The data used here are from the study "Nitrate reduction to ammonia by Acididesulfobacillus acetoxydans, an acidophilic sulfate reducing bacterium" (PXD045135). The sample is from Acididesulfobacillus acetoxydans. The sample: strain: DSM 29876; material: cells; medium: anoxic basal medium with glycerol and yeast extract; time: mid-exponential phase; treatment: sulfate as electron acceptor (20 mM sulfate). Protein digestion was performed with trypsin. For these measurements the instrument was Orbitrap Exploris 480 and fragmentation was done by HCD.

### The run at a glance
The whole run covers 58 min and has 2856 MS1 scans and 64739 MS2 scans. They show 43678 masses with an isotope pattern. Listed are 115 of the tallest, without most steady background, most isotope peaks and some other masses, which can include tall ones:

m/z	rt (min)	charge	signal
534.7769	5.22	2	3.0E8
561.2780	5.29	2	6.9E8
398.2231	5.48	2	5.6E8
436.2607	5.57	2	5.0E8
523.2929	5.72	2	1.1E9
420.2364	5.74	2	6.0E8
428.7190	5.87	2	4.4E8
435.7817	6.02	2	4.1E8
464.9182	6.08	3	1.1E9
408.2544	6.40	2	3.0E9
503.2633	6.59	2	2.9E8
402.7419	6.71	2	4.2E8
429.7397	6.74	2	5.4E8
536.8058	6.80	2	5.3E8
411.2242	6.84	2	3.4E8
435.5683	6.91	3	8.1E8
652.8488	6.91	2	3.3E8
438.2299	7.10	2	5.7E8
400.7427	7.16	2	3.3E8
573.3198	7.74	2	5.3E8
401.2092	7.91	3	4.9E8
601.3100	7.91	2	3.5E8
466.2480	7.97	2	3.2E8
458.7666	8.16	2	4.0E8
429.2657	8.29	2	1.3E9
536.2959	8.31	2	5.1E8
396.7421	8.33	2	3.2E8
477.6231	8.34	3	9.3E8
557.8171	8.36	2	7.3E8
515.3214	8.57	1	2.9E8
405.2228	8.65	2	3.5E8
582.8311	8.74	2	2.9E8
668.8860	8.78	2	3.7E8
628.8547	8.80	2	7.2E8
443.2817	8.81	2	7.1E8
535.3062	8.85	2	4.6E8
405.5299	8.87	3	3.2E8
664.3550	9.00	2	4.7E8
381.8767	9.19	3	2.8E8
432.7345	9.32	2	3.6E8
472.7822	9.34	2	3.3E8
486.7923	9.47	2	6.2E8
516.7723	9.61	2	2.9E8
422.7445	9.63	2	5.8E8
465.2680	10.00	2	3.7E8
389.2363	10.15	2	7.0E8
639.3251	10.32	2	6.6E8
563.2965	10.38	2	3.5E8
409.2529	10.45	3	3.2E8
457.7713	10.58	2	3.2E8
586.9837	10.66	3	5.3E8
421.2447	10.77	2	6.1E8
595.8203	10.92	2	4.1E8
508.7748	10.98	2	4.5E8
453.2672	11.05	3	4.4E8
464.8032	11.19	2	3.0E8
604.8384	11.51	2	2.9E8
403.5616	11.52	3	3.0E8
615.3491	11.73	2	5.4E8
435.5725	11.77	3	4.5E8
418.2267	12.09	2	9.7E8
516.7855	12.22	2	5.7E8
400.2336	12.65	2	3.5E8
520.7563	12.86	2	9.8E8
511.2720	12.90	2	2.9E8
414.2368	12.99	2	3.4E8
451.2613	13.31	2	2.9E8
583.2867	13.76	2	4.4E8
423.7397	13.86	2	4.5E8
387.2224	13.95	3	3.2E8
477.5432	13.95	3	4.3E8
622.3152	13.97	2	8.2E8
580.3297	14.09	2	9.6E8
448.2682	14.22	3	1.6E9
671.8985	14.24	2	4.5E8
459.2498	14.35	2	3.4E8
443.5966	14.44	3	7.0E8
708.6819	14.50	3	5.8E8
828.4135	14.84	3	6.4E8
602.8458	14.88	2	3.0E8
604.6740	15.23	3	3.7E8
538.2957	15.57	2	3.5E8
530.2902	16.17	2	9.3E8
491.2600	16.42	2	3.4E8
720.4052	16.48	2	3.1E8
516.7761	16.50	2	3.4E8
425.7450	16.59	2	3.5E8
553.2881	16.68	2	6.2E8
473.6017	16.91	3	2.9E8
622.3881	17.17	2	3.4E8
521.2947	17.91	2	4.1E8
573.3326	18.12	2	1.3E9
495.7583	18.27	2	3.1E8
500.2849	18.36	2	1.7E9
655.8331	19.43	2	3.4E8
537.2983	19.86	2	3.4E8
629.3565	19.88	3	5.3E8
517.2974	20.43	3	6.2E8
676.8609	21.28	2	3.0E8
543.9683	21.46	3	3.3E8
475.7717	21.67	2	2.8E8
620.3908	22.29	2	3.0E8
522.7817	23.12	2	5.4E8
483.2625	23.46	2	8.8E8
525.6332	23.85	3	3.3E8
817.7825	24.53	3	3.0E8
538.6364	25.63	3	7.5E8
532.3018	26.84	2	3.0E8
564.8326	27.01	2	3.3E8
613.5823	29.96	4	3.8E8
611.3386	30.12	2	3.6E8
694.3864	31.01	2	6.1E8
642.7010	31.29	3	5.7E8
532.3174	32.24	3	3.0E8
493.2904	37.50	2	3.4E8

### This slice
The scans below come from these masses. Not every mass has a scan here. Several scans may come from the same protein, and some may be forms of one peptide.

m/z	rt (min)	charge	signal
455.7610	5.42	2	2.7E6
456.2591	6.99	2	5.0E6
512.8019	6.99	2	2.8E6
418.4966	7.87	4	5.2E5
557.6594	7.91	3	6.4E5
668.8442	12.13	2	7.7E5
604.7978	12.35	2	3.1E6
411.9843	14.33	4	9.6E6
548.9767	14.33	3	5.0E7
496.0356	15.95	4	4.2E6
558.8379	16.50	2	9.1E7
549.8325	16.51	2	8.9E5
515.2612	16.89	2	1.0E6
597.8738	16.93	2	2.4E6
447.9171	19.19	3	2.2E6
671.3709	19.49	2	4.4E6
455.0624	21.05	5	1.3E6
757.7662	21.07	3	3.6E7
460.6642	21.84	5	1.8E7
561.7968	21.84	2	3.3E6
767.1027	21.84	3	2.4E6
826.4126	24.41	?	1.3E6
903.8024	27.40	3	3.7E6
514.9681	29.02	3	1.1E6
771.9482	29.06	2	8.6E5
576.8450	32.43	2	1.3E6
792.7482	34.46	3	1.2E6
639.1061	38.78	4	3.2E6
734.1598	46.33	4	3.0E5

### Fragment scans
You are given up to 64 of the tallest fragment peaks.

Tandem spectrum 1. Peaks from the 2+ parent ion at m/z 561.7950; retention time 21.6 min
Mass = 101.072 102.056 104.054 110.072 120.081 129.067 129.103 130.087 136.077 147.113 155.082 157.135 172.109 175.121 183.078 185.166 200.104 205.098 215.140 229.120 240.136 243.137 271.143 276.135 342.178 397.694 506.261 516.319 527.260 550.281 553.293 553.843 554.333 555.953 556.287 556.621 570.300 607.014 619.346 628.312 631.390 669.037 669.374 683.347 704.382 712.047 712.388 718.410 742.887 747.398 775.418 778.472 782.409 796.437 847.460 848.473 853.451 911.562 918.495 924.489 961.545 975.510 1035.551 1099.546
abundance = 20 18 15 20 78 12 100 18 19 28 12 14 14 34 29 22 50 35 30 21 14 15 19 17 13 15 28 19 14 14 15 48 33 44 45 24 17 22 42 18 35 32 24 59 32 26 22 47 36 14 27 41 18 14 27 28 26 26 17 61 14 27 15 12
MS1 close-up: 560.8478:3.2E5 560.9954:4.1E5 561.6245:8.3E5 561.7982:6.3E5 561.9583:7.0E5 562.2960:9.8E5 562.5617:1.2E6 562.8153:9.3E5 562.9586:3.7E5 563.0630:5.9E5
Peptide: FGAEVLETTR
Estimated probability: 0.99
Other possibilities: n/a
Peak assignments: imm E 102.056, imm F 120.081, y1 175.121, b2 205.098, b3 276.135, y4 506.261, parent-NH3 2+ 553.293, y5 619.346, y6 718.410, y7 847.460, y8 918.495, y9 975.510

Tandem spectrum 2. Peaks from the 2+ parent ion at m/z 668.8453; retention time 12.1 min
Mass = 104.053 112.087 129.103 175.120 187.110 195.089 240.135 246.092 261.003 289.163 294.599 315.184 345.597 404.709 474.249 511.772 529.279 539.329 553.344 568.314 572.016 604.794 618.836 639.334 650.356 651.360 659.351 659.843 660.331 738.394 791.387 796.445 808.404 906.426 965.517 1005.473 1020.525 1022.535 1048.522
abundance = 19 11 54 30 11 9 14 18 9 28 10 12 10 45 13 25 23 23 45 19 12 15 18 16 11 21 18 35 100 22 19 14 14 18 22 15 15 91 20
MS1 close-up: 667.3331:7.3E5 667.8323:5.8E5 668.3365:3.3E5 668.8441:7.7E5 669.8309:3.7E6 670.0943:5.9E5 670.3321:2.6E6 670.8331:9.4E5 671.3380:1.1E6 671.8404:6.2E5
Peptide: KWVDYARENR
Estimated probability: 0.99
Other possibilities: n/a
Peak assignments: imm R-NH3 112.087, y1 175.120, y2 289.163, b2 315.184, y6 2+ 404.709, b4 529.279, y9 2+ 604.794, parent-H2O 2+ 659.843, parent-NH3 2+ 660.331, y6-NH3 791.387, y6 808.404, y8-NH3 1005.473, a8 1020.525, b8 1048.522

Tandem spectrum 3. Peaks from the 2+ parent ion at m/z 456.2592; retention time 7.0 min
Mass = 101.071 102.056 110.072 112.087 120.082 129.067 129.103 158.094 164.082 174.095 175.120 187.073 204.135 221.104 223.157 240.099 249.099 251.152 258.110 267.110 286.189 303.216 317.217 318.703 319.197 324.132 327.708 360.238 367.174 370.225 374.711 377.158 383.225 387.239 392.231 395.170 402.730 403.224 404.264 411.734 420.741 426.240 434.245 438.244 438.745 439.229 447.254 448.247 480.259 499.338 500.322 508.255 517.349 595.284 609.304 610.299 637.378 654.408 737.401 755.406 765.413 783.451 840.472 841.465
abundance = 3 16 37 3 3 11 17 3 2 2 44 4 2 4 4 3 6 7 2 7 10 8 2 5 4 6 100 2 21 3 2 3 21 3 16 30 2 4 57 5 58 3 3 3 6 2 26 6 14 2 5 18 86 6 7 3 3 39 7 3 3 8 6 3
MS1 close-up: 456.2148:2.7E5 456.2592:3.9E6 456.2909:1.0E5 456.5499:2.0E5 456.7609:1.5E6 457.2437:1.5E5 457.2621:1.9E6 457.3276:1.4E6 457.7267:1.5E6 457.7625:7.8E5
Peptide: AGEHLTKR
Estimated probability: 0.99
Other possibilities: n/a
Peak assignments: a2 101.071, imm E 102.056, imm H 110.072, imm R-NH3 112.087, b2 129.067, y1-NH3 158.094, y1 175.120, internal GE 187.073, internal HL-CO 223.157, b3-H2O 240.099, internal EH-H2O 249.099, internal HL 251.152, b3 258.110, internal EH 267.110, y2-NH3 286.189, y2 303.216, y5-H2O 2+ 318.703, y5-NH3 2+ 319.197, internal GEH 324.132, y5 2+ 327.708, a4 367.174, b4-H2O 377.158, y6-H2O 2+ 383.225, y3-NH3 387.239, y6 2+ 392.231, b4 395.170, y3 404.264, y7-H2O 2+ 411.734, y7 2+ 420.741, parent-H2O 2+ 447.254, a5 480.259, y4-H2O 499.338, y4-NH3 500.322, b5 508.255, y4 517.349, b6 609.304, y5-NH3 637.378, y5 654.408, b7 737.401, y6 783.451, y7 840.472

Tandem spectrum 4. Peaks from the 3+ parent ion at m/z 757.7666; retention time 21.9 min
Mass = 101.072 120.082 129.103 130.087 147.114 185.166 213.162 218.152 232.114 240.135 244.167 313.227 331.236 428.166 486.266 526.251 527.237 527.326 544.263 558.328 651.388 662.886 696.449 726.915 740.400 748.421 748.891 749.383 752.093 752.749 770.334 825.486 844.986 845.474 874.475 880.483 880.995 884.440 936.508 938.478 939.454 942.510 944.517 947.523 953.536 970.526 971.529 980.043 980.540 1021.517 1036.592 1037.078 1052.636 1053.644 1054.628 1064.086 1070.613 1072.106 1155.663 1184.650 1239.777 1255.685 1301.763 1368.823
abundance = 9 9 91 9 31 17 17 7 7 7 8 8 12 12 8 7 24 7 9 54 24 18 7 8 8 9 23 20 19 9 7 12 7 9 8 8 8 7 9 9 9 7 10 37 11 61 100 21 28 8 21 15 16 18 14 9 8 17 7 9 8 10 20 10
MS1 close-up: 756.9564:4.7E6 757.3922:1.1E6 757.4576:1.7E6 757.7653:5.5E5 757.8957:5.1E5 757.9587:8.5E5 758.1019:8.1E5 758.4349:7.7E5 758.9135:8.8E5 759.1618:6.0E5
Peptide: KAIAQAIEQKDKPYLQDLAK
Estimated probability: 0.99
Other possibilities: n/a
Peak assignments: imm Q 101.072, y1-H2O 129.103, y1-NH3 130.087, y1 147.114, y2 218.152, b3 313.227, y3 331.236, b12 2+ 662.886, b7 696.449, parent-NH3 3+ 752.093, b8 825.486, y14 2+ 844.986, y15 2+ 880.483, b9-NH3 936.508, y16 2+ 944.517, y8 947.523, b9 953.536, y17-NH3 2+ 971.529, y17 2+ 980.043, y17 2+ isotope 980.540, y18 2+ 1036.592, y19 2+ 1072.106

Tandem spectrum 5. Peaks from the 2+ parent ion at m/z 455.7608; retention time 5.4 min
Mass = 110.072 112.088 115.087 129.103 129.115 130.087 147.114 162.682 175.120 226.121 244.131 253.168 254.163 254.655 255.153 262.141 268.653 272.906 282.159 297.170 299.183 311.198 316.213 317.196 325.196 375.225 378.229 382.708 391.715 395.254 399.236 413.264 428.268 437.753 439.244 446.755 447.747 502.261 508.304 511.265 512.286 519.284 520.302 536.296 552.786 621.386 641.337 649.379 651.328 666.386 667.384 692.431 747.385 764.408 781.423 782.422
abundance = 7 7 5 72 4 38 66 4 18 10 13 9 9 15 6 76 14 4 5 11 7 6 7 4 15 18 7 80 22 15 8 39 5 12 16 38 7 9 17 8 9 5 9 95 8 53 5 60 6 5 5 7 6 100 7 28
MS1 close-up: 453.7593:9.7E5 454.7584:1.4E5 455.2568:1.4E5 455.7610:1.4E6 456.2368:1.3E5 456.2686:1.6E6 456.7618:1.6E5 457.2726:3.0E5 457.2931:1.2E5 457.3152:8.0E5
Peptide: IREHLDK
Estimated probability: 0.80
Other possibilities: other, probability 0.20
Peak assignments: imm H 110.072, imm R-NH3 112.088, y1-H2O 129.103, imm R 129.115, y1-NH3 130.087, y1 147.114, y2-H2O 244.131, b2-NH3 253.168, y2 262.141, b4 2+ 268.653, b5 2+ 325.196, y3 375.225, b6 2+ 382.708, b3 399.236, parent-H2O 2+ 446.755, a4 508.304, y4 512.286, b4 536.296, a5 621.386, b5 649.379, b6-NH3 747.385, b6 764.408

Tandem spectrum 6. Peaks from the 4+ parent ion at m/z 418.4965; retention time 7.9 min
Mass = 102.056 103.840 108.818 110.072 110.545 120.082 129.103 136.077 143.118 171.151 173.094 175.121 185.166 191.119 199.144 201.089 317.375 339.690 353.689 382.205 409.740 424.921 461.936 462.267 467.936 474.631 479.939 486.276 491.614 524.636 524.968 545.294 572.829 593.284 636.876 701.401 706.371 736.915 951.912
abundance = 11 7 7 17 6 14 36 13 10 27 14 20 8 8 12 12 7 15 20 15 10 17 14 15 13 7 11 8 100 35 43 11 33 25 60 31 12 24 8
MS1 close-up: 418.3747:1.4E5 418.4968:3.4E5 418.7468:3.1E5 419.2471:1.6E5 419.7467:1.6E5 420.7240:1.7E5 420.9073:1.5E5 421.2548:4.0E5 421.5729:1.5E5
Peptide: VVAEKERLNSEKIR
Estimated probability: 0.90
Other possibilities: n/a
Peak assignments: imm E 102.056, a2 171.151, internal AE-CO 173.094, y1 175.121, b2 199.144, internal AE 201.089, y10 3+ 424.921, y11 3+ 467.936, y12 3+ 491.614, y13 3+ 524.636, y13 3+ isotope 524.968, y9 2+ 572.829, y10 2+ 636.876, y11 2+ 701.401, y12 2+ 736.915

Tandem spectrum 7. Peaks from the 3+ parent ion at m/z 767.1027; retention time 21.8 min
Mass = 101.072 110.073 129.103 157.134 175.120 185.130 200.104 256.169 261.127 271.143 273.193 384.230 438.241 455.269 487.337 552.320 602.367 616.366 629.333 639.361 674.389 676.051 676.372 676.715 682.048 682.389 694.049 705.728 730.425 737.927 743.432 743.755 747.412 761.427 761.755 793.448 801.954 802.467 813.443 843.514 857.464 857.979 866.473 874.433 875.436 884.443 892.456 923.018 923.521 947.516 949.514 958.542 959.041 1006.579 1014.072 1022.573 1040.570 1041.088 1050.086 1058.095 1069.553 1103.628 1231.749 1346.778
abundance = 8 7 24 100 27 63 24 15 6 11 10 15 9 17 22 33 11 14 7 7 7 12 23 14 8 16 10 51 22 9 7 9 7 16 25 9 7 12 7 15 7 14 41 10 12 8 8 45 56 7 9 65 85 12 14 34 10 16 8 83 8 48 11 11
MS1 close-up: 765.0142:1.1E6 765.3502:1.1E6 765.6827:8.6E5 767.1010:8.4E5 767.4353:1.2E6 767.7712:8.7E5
Peptide: AIAQAIEQKDKPYLQDLAKR
Estimated probability: 0.99
Other possibilities: n/a
Peak assignments: imm Q 101.072, a2 157.134, y1 175.120, b2 185.130, internal AQ 200.104, b3 256.169, internal PY 261.127, internal AQA 271.143, b4 384.230, b5-NH3 438.241, b5 455.269, y4 487.337, y9 2+ 552.320, y5 602.367, y10 2+ 616.366, y17 3+ 682.048, y17 3+ isotope 682.389, y18 3+ 705.728, y6 730.425, y12 2+ 737.927, parent-NH3 3+ 761.427, parent-NH3 3+ isotope 761.755, y13-NH3 2+ 793.448, y13 2+ 801.954, y7 843.514, y14-H2O 2+ 857.464, y14-NH3 2+ 857.979, y14 2+ 866.473, y15 2+ 923.018, y15 2+ isotope 923.521, y16 2+ 958.542, y16 2+ isotope 959.041, y8 1006.579, y17-NH3 2+ 1014.072, y17 2+ 1022.573, y18 2+ 1058.095, y9 1103.628, y10 1231.749, y11 1346.778

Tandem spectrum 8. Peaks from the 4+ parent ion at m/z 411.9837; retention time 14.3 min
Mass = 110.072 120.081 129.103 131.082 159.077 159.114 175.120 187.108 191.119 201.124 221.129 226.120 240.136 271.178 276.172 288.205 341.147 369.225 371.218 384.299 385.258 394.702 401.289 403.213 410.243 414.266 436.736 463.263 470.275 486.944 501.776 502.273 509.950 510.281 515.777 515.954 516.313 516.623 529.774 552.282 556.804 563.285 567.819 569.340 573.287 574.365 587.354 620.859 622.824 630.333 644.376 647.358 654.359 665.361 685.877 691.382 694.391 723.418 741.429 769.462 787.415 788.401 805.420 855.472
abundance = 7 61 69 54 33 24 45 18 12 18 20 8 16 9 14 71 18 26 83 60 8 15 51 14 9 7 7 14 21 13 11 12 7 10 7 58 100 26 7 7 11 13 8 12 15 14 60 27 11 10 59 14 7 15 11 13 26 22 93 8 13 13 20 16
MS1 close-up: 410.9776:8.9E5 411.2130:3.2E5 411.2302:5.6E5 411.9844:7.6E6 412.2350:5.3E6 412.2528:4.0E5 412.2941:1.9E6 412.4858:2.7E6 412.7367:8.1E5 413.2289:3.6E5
Peptide: VSAFKEKNPGADIIR
Estimated probability: 0.99
Other possibilities: n/a
Peak assignments: imm F 120.081, internal SA-CO 131.082, internal SA 159.077, a2 159.114, y1 175.120, b2 187.108, internal PGA 226.120, b3-H2O 240.136, y2-NH3 271.178, internal FK 276.172, y2 288.205, internal PGAD 341.147, y7 2+ 371.218, y3 401.289, y12 3+ 463.263, y13 3+ 486.944, y14 3+ 515.954, y4 516.313, y10 2+ 556.804, y5-H2O 569.340, y5 587.354, y11 2+ 620.859, b12 2+ 622.824, y6 644.376, y12-NH3 2+ 685.877, y12 2+ 694.391, y7-H2O 723.418, y7 741.429, y8 855.472
Likely co-fragmented peptide: VLDHSLVTPPR/3 at m/z 411.91, with y3 369.225, y4 470.275, b5 552.282, b6 665.361, y7 769.462

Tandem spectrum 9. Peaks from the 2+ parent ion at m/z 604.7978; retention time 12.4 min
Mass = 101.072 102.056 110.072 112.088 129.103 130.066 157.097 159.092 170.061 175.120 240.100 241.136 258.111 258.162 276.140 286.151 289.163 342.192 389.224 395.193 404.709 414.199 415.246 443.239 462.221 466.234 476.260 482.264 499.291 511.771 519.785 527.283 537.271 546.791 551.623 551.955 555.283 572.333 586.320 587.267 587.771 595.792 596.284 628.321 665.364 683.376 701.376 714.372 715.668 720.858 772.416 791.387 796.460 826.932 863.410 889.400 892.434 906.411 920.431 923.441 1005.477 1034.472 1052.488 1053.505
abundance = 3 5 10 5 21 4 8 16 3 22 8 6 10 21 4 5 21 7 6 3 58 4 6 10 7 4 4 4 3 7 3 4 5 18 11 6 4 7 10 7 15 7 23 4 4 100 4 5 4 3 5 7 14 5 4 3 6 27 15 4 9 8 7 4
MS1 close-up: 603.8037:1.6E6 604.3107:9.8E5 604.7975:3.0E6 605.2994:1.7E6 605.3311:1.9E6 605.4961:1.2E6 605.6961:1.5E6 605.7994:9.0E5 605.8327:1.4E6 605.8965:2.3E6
Compared with scan 2, this peptide measures about 128.09 Da lighter. The peaks in common include scan 2's y1, y2 and y6 2+. Shifted by that mass: scan 2's b8 to 920.431 (b7 here).
Peptide: WVDYARENR
Estimated probability: 0.99
Other possibilities: n/a
Peak assignments: imm E 102.056, imm R-NH3 112.088, imm W 159.092, y1 175.120, a2 258.162, y2 289.163, y6 2+ 404.709, y7 2+ 462.221, parent-H2O 2+ 595.792, parent-NH3 2+ 596.284, y5-NH3 628.321, b6 791.387, a7 892.434, y7-NH3 906.411, b7 920.431, y7 923.441, y8-NH3 1005.477, b8 1034.472
Likely co-fragmented peptide: GVEQLPPAEAAK/2 at m/z 605.33, with b2 157.097, b4 414.199, b5 527.283, y6 586.320, y7 683.376, y8 796.460

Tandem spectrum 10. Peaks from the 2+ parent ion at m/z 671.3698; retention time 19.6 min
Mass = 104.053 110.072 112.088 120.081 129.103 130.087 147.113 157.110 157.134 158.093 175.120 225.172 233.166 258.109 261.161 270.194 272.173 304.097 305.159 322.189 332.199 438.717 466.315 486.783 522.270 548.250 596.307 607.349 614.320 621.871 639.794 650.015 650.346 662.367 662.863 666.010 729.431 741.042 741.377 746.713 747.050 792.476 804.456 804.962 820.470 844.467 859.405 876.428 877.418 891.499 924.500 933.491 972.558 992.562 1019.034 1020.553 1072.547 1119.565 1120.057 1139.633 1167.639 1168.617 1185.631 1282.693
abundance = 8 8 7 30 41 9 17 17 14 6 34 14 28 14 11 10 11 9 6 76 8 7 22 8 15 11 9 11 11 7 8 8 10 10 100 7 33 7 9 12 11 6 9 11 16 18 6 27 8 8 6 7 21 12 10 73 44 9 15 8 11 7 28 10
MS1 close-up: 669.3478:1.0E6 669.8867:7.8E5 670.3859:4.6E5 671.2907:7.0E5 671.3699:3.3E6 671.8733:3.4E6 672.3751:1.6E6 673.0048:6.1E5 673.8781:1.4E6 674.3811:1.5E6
Peptide: RLPVPQEAEFR
Estimated probability: 0.99
Other possibilities: n/a
Peak assignments: imm R-NH3 112.088, imm F 120.081, y1-H2O 157.110, y1-NH3 158.093, y1 175.120, internal QE 258.109, b2 270.194, y2-NH3 305.159, y2 322.189, y7 2+ 438.717, b4 466.315, y4 522.270, parent-H2O 2+ 662.367, parent-NH3 2+ 662.863, a7 792.476, b7 820.470, y7-NH3 859.405, y7 876.428, a9 992.562, b9 1020.553, y9 1072.547, y10 1185.631

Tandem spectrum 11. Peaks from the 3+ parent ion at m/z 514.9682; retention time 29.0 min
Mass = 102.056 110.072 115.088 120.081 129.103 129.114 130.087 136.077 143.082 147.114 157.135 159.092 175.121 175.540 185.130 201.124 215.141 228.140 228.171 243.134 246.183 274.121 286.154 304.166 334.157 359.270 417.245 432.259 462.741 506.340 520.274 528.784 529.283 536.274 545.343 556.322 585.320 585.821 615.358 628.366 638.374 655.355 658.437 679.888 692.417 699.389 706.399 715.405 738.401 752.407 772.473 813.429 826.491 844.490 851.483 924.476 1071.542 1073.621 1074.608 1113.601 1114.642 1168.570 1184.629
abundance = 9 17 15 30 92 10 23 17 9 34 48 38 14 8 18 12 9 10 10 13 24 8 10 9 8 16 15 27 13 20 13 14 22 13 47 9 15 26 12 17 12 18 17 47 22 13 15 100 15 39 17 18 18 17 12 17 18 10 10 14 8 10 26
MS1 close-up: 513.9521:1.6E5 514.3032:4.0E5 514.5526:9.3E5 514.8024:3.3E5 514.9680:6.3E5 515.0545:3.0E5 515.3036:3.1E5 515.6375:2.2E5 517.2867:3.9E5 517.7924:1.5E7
Peptide: LAERPANVWFIVK
Estimated probability: 0.99
Other possibilities: n/a
Peak assignments: imm E 102.056, imm F 120.081, y1-H2O 129.103, imm R 129.114, y1-NH3 130.087, y1 147.114, a2 157.135, imm W 159.092, b2 185.130, y2-H2O 228.171, y2 246.183, internal ER 286.154, internal WF 334.157, y3 359.270, y4 506.340, y11 2+ 679.888, y5 692.417, y12-H2O 2+ 706.399, y12 2+ 715.405, b7 752.407, b8 851.483, y9 1073.621, b10 1184.629

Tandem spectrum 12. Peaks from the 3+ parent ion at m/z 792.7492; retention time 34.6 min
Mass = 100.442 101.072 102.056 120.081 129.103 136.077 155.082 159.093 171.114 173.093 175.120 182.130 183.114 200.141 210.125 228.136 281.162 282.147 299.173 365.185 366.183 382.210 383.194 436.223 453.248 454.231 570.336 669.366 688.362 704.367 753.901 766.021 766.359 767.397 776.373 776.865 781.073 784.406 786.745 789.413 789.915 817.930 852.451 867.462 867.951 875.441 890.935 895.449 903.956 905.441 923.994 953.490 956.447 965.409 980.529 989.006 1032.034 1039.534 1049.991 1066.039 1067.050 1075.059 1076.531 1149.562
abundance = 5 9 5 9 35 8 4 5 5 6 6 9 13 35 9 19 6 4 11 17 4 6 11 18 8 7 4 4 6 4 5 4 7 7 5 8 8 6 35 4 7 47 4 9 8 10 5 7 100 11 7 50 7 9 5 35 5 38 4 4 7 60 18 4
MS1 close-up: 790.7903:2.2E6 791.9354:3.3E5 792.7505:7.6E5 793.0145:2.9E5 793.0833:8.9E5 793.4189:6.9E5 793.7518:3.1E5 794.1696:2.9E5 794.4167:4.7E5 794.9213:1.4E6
Peptide: QVATAVGDGAVAAVNAERYLMNR
Estimated probability: 0.99
Other possibilities: n/a
Peak assignments: a1 101.072, imm E 102.056, imm Y 136.077, internal AT-H2O 155.082, internal VA 171.114, internal AT 173.093, y1 175.120, a2 200.141, b2-H2O 210.125, b2 228.136, b3-H2O 281.162, b3-NH3 282.147, b3 299.173, b4-H2O 382.210, b4-NH3 383.194, b5-H2O 453.248, b5-NH3 454.231, y12 2+ 704.367, y13 2+ 753.901, parent-H2O 3+ 786.745, y14 2+ 789.413, y14 2+ isotope 789.915, y15 2+ 817.930, y6 852.451, y16 2+ 875.441, y17-NH3 2+ 895.449, y17 2+ 903.956, y18 2+ 953.490, y19 2+ 989.006, y20 2+ 1039.534, y21-H2O 2+ 1066.039, y21 2+ 1075.059, y9-NH3 1149.562

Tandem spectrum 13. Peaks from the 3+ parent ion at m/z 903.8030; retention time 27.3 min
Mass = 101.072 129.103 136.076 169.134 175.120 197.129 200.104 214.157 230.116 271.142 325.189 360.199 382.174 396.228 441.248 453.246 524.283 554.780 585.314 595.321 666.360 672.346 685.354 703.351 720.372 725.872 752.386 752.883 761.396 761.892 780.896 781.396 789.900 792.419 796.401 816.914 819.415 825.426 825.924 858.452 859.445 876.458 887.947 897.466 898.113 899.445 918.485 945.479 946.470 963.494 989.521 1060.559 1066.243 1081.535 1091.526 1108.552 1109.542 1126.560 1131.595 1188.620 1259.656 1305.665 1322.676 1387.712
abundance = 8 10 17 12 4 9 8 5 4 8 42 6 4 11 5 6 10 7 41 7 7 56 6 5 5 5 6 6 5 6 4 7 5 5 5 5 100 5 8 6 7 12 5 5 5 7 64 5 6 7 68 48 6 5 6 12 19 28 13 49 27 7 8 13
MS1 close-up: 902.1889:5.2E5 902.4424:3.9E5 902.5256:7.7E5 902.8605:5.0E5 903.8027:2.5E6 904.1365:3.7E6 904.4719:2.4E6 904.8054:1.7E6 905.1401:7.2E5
Peptide: QTTKFNGVSYPVQAGAAAVFSPQGQR
Estimated probability: 0.99
Other possibilities: n/a
Peak assignments: a1 101.072, imm Y 136.076, internal PV-CO 169.134, y1 175.120, internal PV 197.129, internal QA 200.104, b2 230.116, internal NGV 271.142, internal PVQ 325.189, y3 360.199, internal PVQA 396.228, b4-H2O 441.248, internal PVQAG 453.246, internal PVQAGA 524.283, b10-H2O 2+ 554.780, y5 585.314, y6 672.346, y14-H2O 2+ 685.354, b6-NH3 703.351, b6 720.372, b13 2+ 725.872, b14-H2O 2+ 752.386, b14-NH3 2+ 752.883, b14 2+ 761.396, b14 2+ isotope 761.892, b15-H2O 2+ 780.896, b15-NH3 2+ 781.396, b15 2+ 789.900, y16 2+ 792.419, b16-NH3 2+ 816.914, y7 819.415, b16 2+ 825.426, b16 2+ isotope 825.924, b8-H2O 858.452, b8 876.458, b18-NH3 2+ 887.947, y8 918.485, b9-H2O 945.479, b9-NH3 946.470, b9 963.494, y9 989.521, y10 1060.559, b10-H2O 1108.552, b10-NH3 1109.542, b10 1126.560, y11 1131.595, y12 1188.620, y13 1259.656, b12-NH3 1305.665, b12 1322.676, y14 1387.712

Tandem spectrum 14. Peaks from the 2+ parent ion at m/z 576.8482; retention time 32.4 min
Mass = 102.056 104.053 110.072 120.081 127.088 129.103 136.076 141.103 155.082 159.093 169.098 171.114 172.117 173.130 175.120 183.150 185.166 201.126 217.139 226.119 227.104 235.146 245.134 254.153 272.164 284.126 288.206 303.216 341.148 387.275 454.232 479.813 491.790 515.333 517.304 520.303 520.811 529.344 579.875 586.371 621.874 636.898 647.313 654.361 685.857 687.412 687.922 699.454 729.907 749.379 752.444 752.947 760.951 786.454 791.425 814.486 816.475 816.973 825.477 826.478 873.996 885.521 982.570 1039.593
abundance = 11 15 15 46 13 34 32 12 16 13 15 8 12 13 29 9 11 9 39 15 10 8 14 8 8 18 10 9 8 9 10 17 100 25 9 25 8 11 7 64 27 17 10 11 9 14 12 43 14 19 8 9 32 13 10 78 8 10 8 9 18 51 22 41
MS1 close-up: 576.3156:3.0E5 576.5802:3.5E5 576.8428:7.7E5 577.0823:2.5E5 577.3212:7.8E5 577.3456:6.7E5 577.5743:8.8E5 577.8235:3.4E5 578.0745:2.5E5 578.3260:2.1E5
Peptide: unassigned

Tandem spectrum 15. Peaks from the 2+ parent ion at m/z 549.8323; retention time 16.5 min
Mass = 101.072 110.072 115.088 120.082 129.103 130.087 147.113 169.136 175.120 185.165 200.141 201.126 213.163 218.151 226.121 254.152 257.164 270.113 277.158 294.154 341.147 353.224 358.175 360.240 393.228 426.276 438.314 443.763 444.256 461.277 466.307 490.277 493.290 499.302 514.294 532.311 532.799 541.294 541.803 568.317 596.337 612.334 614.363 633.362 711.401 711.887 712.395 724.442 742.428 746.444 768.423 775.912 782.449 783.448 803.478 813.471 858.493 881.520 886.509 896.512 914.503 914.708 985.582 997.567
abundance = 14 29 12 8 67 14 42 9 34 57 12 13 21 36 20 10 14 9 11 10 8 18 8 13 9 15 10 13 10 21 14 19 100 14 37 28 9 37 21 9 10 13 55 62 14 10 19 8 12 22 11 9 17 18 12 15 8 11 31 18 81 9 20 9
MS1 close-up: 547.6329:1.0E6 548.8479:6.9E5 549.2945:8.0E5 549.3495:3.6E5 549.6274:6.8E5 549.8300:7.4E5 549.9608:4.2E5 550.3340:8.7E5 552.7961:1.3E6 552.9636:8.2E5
Peptide: LVT[Dehydrated]GLTASGVAK
Estimated probability: 0.90
Other possibilities: n/a
Peak assignments: y1-H2O 129.103, y1-NH3 130.087, y1 147.113, a2 185.165, y2-H2O 200.141, y2-NH3 201.126, b2 213.163, y2 218.151, internal T[Dehydrated]GL 254.152, b4 353.224, y9-H2O 2+ 393.228, a5 438.314, y10 2+ 443.763, y5-NH3 444.256, y5 461.277, b5 466.307, y11 2+ 493.290, y6-H2O 514.294, y6 532.311, y7 633.362, y8 746.444, b9 782.449, y9 803.478, b10 881.520, y10 886.509, y11 985.582

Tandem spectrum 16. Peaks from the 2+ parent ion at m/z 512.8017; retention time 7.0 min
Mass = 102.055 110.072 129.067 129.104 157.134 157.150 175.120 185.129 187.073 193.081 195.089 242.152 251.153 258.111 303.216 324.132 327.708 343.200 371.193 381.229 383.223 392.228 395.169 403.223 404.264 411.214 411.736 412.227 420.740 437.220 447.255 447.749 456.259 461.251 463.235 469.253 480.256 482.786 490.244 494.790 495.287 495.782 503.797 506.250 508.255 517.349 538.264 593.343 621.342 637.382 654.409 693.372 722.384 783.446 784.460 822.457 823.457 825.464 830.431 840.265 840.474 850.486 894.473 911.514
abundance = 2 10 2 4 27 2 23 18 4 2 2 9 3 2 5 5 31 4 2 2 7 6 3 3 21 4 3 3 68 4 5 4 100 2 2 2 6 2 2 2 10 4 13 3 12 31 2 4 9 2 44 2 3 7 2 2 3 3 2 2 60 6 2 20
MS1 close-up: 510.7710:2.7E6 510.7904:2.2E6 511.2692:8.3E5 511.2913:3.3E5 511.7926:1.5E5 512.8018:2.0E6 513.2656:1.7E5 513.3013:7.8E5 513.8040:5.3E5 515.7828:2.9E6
Relative to scan 3, this peptide measures about 113.08 Da heavier. The two peak together, so the shorter may have broken off the longer in the ion source. Recurring here: that scan's y3, y4, y5, y5 2+, y6, y6 2+, y7 and y7 2+. Shifted by that mass: that scan's b2 to 242.152 (b3 here), b3 to 371.193 (b4 here), b4 to 508.255 (b5 here), b5 to 621.342 (b6 here), b6 to 722.384 (b7 here).
Peptide: LAGEHLTKR
Estimated probability: 0.99
Other possibilities: n/a
Peak assignments: imm E 102.055, imm H 110.072, internal AG 129.067, a2 157.134, y1 175.120, b2 185.129, internal GE 187.073, b3 242.152, internal HL 251.153, internal AGE 258.111, y2 303.216, internal GEH 324.132, y5 2+ 327.708, a4 343.200, b4 371.193, y6-H2O 2+ 383.223, y6 2+ 392.228, internal AGEH 395.169, y3 404.264, y7-H2O 2+ 411.736, y7-NH3 2+ 412.227, y7 2+ 420.740, internal GEHL 437.220, y8-H2O 2+ 447.255, y8-NH3 2+ 447.749, y8 2+ 456.259, a5 480.256, b5-H2O 490.244, parent-H2O 2+ 503.797, b5 508.255, y4 517.349, a6 593.343, b6 621.342, y5-NH3 637.382, y5 654.409, b7 722.384, y6 783.446, y7-H2O 822.457, y7 840.474, b8 850.486, y8 911.514

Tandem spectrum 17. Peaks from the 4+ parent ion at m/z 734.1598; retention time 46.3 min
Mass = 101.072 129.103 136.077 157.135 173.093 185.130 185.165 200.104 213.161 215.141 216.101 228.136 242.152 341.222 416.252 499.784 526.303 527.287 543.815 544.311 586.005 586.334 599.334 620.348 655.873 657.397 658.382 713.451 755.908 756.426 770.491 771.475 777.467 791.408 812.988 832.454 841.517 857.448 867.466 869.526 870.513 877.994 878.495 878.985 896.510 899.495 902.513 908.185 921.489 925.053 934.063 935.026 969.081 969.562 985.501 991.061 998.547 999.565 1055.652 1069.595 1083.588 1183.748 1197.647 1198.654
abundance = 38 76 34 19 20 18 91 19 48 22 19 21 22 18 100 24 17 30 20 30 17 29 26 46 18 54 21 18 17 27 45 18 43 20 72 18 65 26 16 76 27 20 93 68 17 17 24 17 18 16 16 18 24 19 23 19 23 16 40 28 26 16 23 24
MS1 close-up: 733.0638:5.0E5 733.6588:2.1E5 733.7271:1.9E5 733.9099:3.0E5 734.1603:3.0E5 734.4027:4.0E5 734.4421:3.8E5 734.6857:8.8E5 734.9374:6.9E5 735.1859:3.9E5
Peptide: not identified
A peptide near this m/z would explain some peaks: LVQAKESLEAQLAEIQKTLALLQPTAK/4 at m/z 734.43, with b2 213.161, y4 416.252, y5 544.311, y6 657.397, b7 756.426, y8 841.517, b9 998.547, y10 1055.652, b10 1069.595, y11 1183.748, b11 1197.647

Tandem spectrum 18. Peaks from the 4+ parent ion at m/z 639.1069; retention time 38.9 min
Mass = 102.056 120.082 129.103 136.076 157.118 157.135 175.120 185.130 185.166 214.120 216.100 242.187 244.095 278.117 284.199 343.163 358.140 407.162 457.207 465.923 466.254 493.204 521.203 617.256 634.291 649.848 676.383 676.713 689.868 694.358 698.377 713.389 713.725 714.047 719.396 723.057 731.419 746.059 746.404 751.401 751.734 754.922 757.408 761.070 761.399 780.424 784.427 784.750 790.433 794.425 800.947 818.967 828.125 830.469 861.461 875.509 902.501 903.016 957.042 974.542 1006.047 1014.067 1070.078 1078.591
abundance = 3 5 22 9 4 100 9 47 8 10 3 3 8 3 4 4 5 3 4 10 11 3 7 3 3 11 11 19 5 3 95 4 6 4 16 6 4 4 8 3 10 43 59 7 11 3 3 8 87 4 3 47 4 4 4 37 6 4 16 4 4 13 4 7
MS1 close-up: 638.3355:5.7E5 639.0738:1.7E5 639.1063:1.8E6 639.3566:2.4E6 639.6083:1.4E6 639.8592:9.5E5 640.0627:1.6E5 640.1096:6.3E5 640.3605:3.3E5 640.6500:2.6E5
Peptide: ALVNENYLKLPGSYLFSEIARR
Estimated probability: 0.99
Other possibilities: n/a
Peak assignments: imm E 102.056, imm F 120.082, imm Y 136.076, a2 157.135, y1 175.120, b2 185.130, internal VN 214.120, internal NE-CO 216.100, internal LK 242.187, internal NE 244.095, internal NY 278.117, b3 284.199, internal VNE 343.163, internal NEN 358.140, internal ENY 407.162, internal VNEN 457.207, y12 3+ 465.923, y12 3+ isotope 466.254, internal NENY 521.203, y11 2+ 649.848, y17 3+ 676.383, y17 3+ isotope 676.713, y12-NH3 2+ 689.868, y12 2+ 698.377, y18 3+ 719.396, y6 731.419, y13-NH3 2+ 746.404, y13 2+ 754.922, y19 3+ 757.408, y20 3+ 790.433, y14 2+ 818.967, y21 3+ 828.125, y7-NH3 861.461, y15 2+ 875.509, y16 2+ 957.042, y8-NH3 974.542, y17 2+ 1014.067, y18-NH3 2+ 1070.078, y18 2+ 1078.591

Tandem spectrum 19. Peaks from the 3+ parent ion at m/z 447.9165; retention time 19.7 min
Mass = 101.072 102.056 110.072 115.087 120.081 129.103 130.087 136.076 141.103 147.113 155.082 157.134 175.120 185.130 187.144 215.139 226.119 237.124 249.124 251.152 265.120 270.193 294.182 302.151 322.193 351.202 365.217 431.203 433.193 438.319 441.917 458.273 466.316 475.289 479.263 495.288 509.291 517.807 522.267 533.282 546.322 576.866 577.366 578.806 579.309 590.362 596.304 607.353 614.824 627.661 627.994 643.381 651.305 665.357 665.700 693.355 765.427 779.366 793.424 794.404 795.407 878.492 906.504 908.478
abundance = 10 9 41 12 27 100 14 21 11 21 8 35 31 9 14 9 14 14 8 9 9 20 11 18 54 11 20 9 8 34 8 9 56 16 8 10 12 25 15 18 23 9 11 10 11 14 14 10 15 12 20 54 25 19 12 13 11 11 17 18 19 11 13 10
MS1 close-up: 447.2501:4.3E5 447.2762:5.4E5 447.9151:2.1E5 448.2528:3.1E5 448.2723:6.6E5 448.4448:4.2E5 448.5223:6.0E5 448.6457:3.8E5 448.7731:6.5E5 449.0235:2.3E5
The same neutral mass as scan 10, in a different charge state and at about the same time. The peaks in common include scan 10's b2, b4, y1, y2 and y4.
Peptide: RLPVPQEAEFR
Estimated probability: 0.99
Other possibilities: n/a
Peak assignments: imm Q 101.072, imm E 102.056, imm F 120.081, y1 175.120, y3 2+ 226.119, b2 270.193, internal PVP 294.182, y2 322.193, a4 438.319, parent-H2O 3+ 441.917, b4 466.316, y4 522.267, y5 651.305, y6 779.366

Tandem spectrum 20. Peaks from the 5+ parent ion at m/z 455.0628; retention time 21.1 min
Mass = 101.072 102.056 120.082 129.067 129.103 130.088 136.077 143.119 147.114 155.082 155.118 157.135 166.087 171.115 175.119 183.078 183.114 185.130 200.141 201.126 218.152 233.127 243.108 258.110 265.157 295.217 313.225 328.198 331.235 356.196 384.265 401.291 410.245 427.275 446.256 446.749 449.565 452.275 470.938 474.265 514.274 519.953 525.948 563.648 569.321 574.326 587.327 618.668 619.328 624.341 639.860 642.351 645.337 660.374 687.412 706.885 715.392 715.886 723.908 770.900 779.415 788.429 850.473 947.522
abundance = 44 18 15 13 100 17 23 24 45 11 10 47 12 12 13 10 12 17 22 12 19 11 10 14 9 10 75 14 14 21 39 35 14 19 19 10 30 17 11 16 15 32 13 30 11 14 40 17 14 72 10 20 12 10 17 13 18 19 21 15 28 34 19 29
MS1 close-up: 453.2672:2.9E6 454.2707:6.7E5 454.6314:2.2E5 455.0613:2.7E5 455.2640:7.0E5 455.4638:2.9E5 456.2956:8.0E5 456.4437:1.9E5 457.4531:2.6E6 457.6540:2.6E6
The same neutral mass as scan 4, in a different charge state. Shared peaks include that scan's b3, y1, y2, y3 and y8.
Peptide: KAIAQAIEQKDKPYLQDLAK
Estimated probability: 0.99
Other possibilities: n/a
Peak assignments: imm Q 101.072, imm E 102.056, y1-H2O 129.103, y1-NH3 130.088, imm Y 136.077, y1 147.114, internal AI-CO 157.135, b2-NH3 183.114, internal AI 185.130, b2 200.141, y2-NH3 201.126, y2 218.152, internal EQ 258.110, b3-H2O 295.217, b3 313.225, y3 331.235, b4 384.265, y4 446.256, y8 2+ 474.265, y13 3+ 525.948, y14 3+ 563.648, y5 574.326, y15 3+ 587.327, y6 687.412, y12-NH3 2+ 715.392, y12 2+ 723.908, y13-H2O 2+ 779.415, y13 2+ 788.429, y7 850.473, y8 947.522

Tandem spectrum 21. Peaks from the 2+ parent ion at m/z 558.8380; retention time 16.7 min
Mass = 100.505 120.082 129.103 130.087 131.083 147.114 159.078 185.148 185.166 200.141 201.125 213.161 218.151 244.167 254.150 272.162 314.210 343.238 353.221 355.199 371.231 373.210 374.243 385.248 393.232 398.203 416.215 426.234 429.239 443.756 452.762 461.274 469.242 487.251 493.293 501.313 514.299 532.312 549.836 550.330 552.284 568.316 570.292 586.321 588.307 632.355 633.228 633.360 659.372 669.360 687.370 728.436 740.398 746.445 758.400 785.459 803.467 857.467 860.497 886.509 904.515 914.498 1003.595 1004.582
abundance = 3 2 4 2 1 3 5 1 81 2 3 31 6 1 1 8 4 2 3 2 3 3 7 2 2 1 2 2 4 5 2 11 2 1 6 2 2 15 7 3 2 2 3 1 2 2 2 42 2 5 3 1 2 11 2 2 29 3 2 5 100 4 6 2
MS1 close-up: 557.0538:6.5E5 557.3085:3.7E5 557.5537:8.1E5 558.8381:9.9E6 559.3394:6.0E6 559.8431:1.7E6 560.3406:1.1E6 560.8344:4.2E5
Relative to scan 15, the neutral mass is about 18.01 Da heavier. The peaks in common include scan 15's b2, y1, y2, y5, y6, y7, y8 and y9. Moved by the same mass, divided by the ion's charge: scan 15's b4 to 371.231, y10 to 904.515, y10 2+ to 452.762.
Peptide: LVTGLTASGVAK
Estimated probability: 0.99
Other possibilities: n/a
Peak assignments: y1-H2O 129.103, y1-NH3 130.087, internal TG-CO 131.083, y1 147.114, internal TG 159.078, a2 185.166, y2-H2O 200.141, y2-NH3 201.125, b2 213.161, y2 218.151, internal TGL-H2O 254.150, internal TGL 272.162, b3 314.210, a4 343.238, b4-H2O 353.221, b4 371.231, internal TGLT 373.210, y4 374.243, y9-H2O 2+ 393.232, y10-H2O 2+ 443.756, y10 2+ 452.762, y5 461.274, y11-H2O 2+ 493.293, y6-H2O 514.299, y6 532.312, parent-H2O 2+ 549.836, parent-NH3 2+ 550.330, y7 633.360, y8-H2O 728.436, y8 746.445, y9-H2O 785.459, y9 803.467, y10-H2O 886.509, y10 904.515

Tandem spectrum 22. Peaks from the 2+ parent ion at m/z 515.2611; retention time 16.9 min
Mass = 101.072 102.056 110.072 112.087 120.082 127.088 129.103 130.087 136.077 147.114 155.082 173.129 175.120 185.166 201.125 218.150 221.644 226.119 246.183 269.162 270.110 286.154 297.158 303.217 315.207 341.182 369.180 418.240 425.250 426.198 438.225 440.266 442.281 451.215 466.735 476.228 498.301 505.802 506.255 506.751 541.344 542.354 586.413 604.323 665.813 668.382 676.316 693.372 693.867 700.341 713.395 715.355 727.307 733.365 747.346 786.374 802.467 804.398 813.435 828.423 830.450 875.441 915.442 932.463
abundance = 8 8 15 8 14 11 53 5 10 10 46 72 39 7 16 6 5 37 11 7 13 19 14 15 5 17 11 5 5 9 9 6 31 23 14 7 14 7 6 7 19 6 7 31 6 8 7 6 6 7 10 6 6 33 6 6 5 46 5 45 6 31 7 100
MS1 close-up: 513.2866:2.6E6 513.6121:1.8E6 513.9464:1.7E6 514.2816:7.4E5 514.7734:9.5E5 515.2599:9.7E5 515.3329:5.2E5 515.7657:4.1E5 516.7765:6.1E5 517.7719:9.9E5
Peptide: PGAAEWDRK
Estimated probability: 0.99
Other possibilities: n/a
Peak assignments: imm E 102.056, imm R-NH3 112.087, a2 127.088, y1-H2O 129.103, y1-NH3 130.087, y1 147.114, b2 155.082, b3 226.119, a4 269.162, b4 297.158, y2 303.217, y3 418.240, b5 426.198, y7 2+ 438.225, y8 2+ 466.735, parent-H2O 2+ 506.255, parent-NH3 2+ 506.751, y4 604.323, y5-H2O 715.355, b7 727.307, y5 733.365, y6 804.398, y7 875.441, y8-NH3 915.442, y8 932.463

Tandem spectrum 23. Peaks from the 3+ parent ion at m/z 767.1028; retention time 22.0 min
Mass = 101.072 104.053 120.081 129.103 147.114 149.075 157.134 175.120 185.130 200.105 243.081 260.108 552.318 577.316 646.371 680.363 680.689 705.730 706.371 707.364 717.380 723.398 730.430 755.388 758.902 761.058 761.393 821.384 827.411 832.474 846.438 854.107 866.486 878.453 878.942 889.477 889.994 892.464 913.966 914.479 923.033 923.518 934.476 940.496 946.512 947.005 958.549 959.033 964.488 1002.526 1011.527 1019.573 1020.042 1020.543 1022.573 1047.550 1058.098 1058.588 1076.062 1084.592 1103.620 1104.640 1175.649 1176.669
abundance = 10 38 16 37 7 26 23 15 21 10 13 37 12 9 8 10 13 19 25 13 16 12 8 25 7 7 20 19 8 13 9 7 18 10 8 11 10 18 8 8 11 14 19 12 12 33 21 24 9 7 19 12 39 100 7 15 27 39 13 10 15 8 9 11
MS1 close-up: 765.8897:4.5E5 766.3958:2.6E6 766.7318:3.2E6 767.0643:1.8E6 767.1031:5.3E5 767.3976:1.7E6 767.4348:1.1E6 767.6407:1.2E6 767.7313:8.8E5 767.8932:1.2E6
Same precursor as scan 7 and at about the same time. Shared peaks include that scan's y9, y9 2+, y14 2+, y15 2+, y16 2+, y17 2+, y18 2+ and y18 3+.
Peptide: AIAQAIEQKDKPYLQDLAKR
Estimated probability: 0.90
Other possibilities: n/a
Peak assignments: imm Q 101.072, a2 157.134, y1 175.120, b2 185.130, y9 2+ 552.318, b7-NH3 680.363, y18 3+ 705.730, y6 730.430, y14 2+ 866.486, y15 2+ 923.033, y16 2+ 958.549, y17 2+ 1022.573, y18 2+ 1058.098, y9 1103.620

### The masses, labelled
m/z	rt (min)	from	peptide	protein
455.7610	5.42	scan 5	IREHLDK (uncertain)	Molybdopterin molybdenumtransferase (A0A8S0Y3B0), if the peptide is right
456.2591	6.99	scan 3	AGEHLTKR	Molybdopterin molybdenumtransferase (A0A8S0Y3B0)
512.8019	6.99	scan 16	LAGEHLTKR	Molybdopterin molybdenumtransferase (A0A8S0Y3B0)
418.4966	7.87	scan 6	VVAEKERLNSEKIR	thiC
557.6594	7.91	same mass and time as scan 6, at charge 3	VVAEKERLNSEKIR	thiC
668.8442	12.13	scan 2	KWVDYARENR	dapL
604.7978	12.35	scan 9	WVDYARENR	dapL
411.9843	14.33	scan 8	VSAFKEKNPGADIIR	dapL
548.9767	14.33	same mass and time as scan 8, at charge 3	VSAFKEKNPGADIIR	dapL
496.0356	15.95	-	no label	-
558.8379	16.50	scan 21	LVTGLTASGVAK	Pterin binding enzyme (A0A8S0Y358)
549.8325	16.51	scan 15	LVT[Dehydrated]GLTASGVAK	Pterin binding enzyme (A0A8S0Y358)
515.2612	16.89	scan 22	PGAAEWDRK	thiC
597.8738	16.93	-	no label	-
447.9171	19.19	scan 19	RLPVPQEAEFR	Thioredoxin reductase (A0A8S0Y3M4)
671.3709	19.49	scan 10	RLPVPQEAEFR	Thioredoxin reductase (A0A8S0Y3M4)
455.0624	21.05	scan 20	KAIAQAIEQKDKPYLQDLAK	Pterin binding enzyme (A0A8S0Y358)
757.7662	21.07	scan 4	KAIAQAIEQKDKPYLQDLAK	Pterin binding enzyme (A0A8S0Y358)
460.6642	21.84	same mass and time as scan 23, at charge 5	AIAQAIEQKDKPYLQDLAKR	Pterin binding enzyme (A0A8S0Y358)
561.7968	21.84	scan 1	FGAEVLETTR	Pterin binding enzyme (A0A8S0Y358)
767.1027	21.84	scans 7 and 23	AIAQAIEQKDKPYLQDLAKR	Pterin binding enzyme (A0A8S0Y358)
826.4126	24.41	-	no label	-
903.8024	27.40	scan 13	QTTKFNGVSYPVQAGAAAVFSPQGQR	dapL
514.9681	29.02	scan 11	LAERPANVWFIVK	proline dehydrogenase (A0A8S0W7X8)
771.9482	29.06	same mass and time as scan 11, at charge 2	LAERPANVWFIVK	proline dehydrogenase (A0A8S0W7X8)
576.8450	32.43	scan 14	no label	-
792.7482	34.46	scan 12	QVATAVGDGAVAAVNAERYLMNR	Thioredoxin reductase (A0A8S0Y3M4)
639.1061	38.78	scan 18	ALVNENYLKLPGSYLFSEIARR	dapL
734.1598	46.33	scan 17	no label	-

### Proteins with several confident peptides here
- Scans 1, 4, 7, 15, 20, 21 and 23: 4 peptides of Pterin binding enzyme (DEACI_0769, A0A8S0Y358). These scans cover residues 13-33, 142-153 and 171-180 of its 264 residues.
- Scans 2, 8, 9, 13 and 18: 5 peptides of LL-diaminopimelate aminotransferase (dapL, A0A8S0WVK0). These scans cover residues 2-38, 200-209 and 287-312 of its 410 residues.
- Scans 3 and 16: 2 peptides of Molybdopterin molybdenumtransferase (DEACI_2566, A0A8S0Y3B0). These scans cover residues 306-314 of its 340 residues. Scan 5 may belong here too.
- Scans 6 and 22: 2 peptides of Phosphomethylpyrimidine synthase (thiC, A0A8S0Y2N4). These scans cover residues 20-33 and 362-370 of its 434 residues.
- Scans 10, 12 and 19: 2 peptides of Thioredoxin reductase (DEACI_2033, A0A8S0Y3M4). These scans cover residues 233-243 and 401-423 of its 427 residues.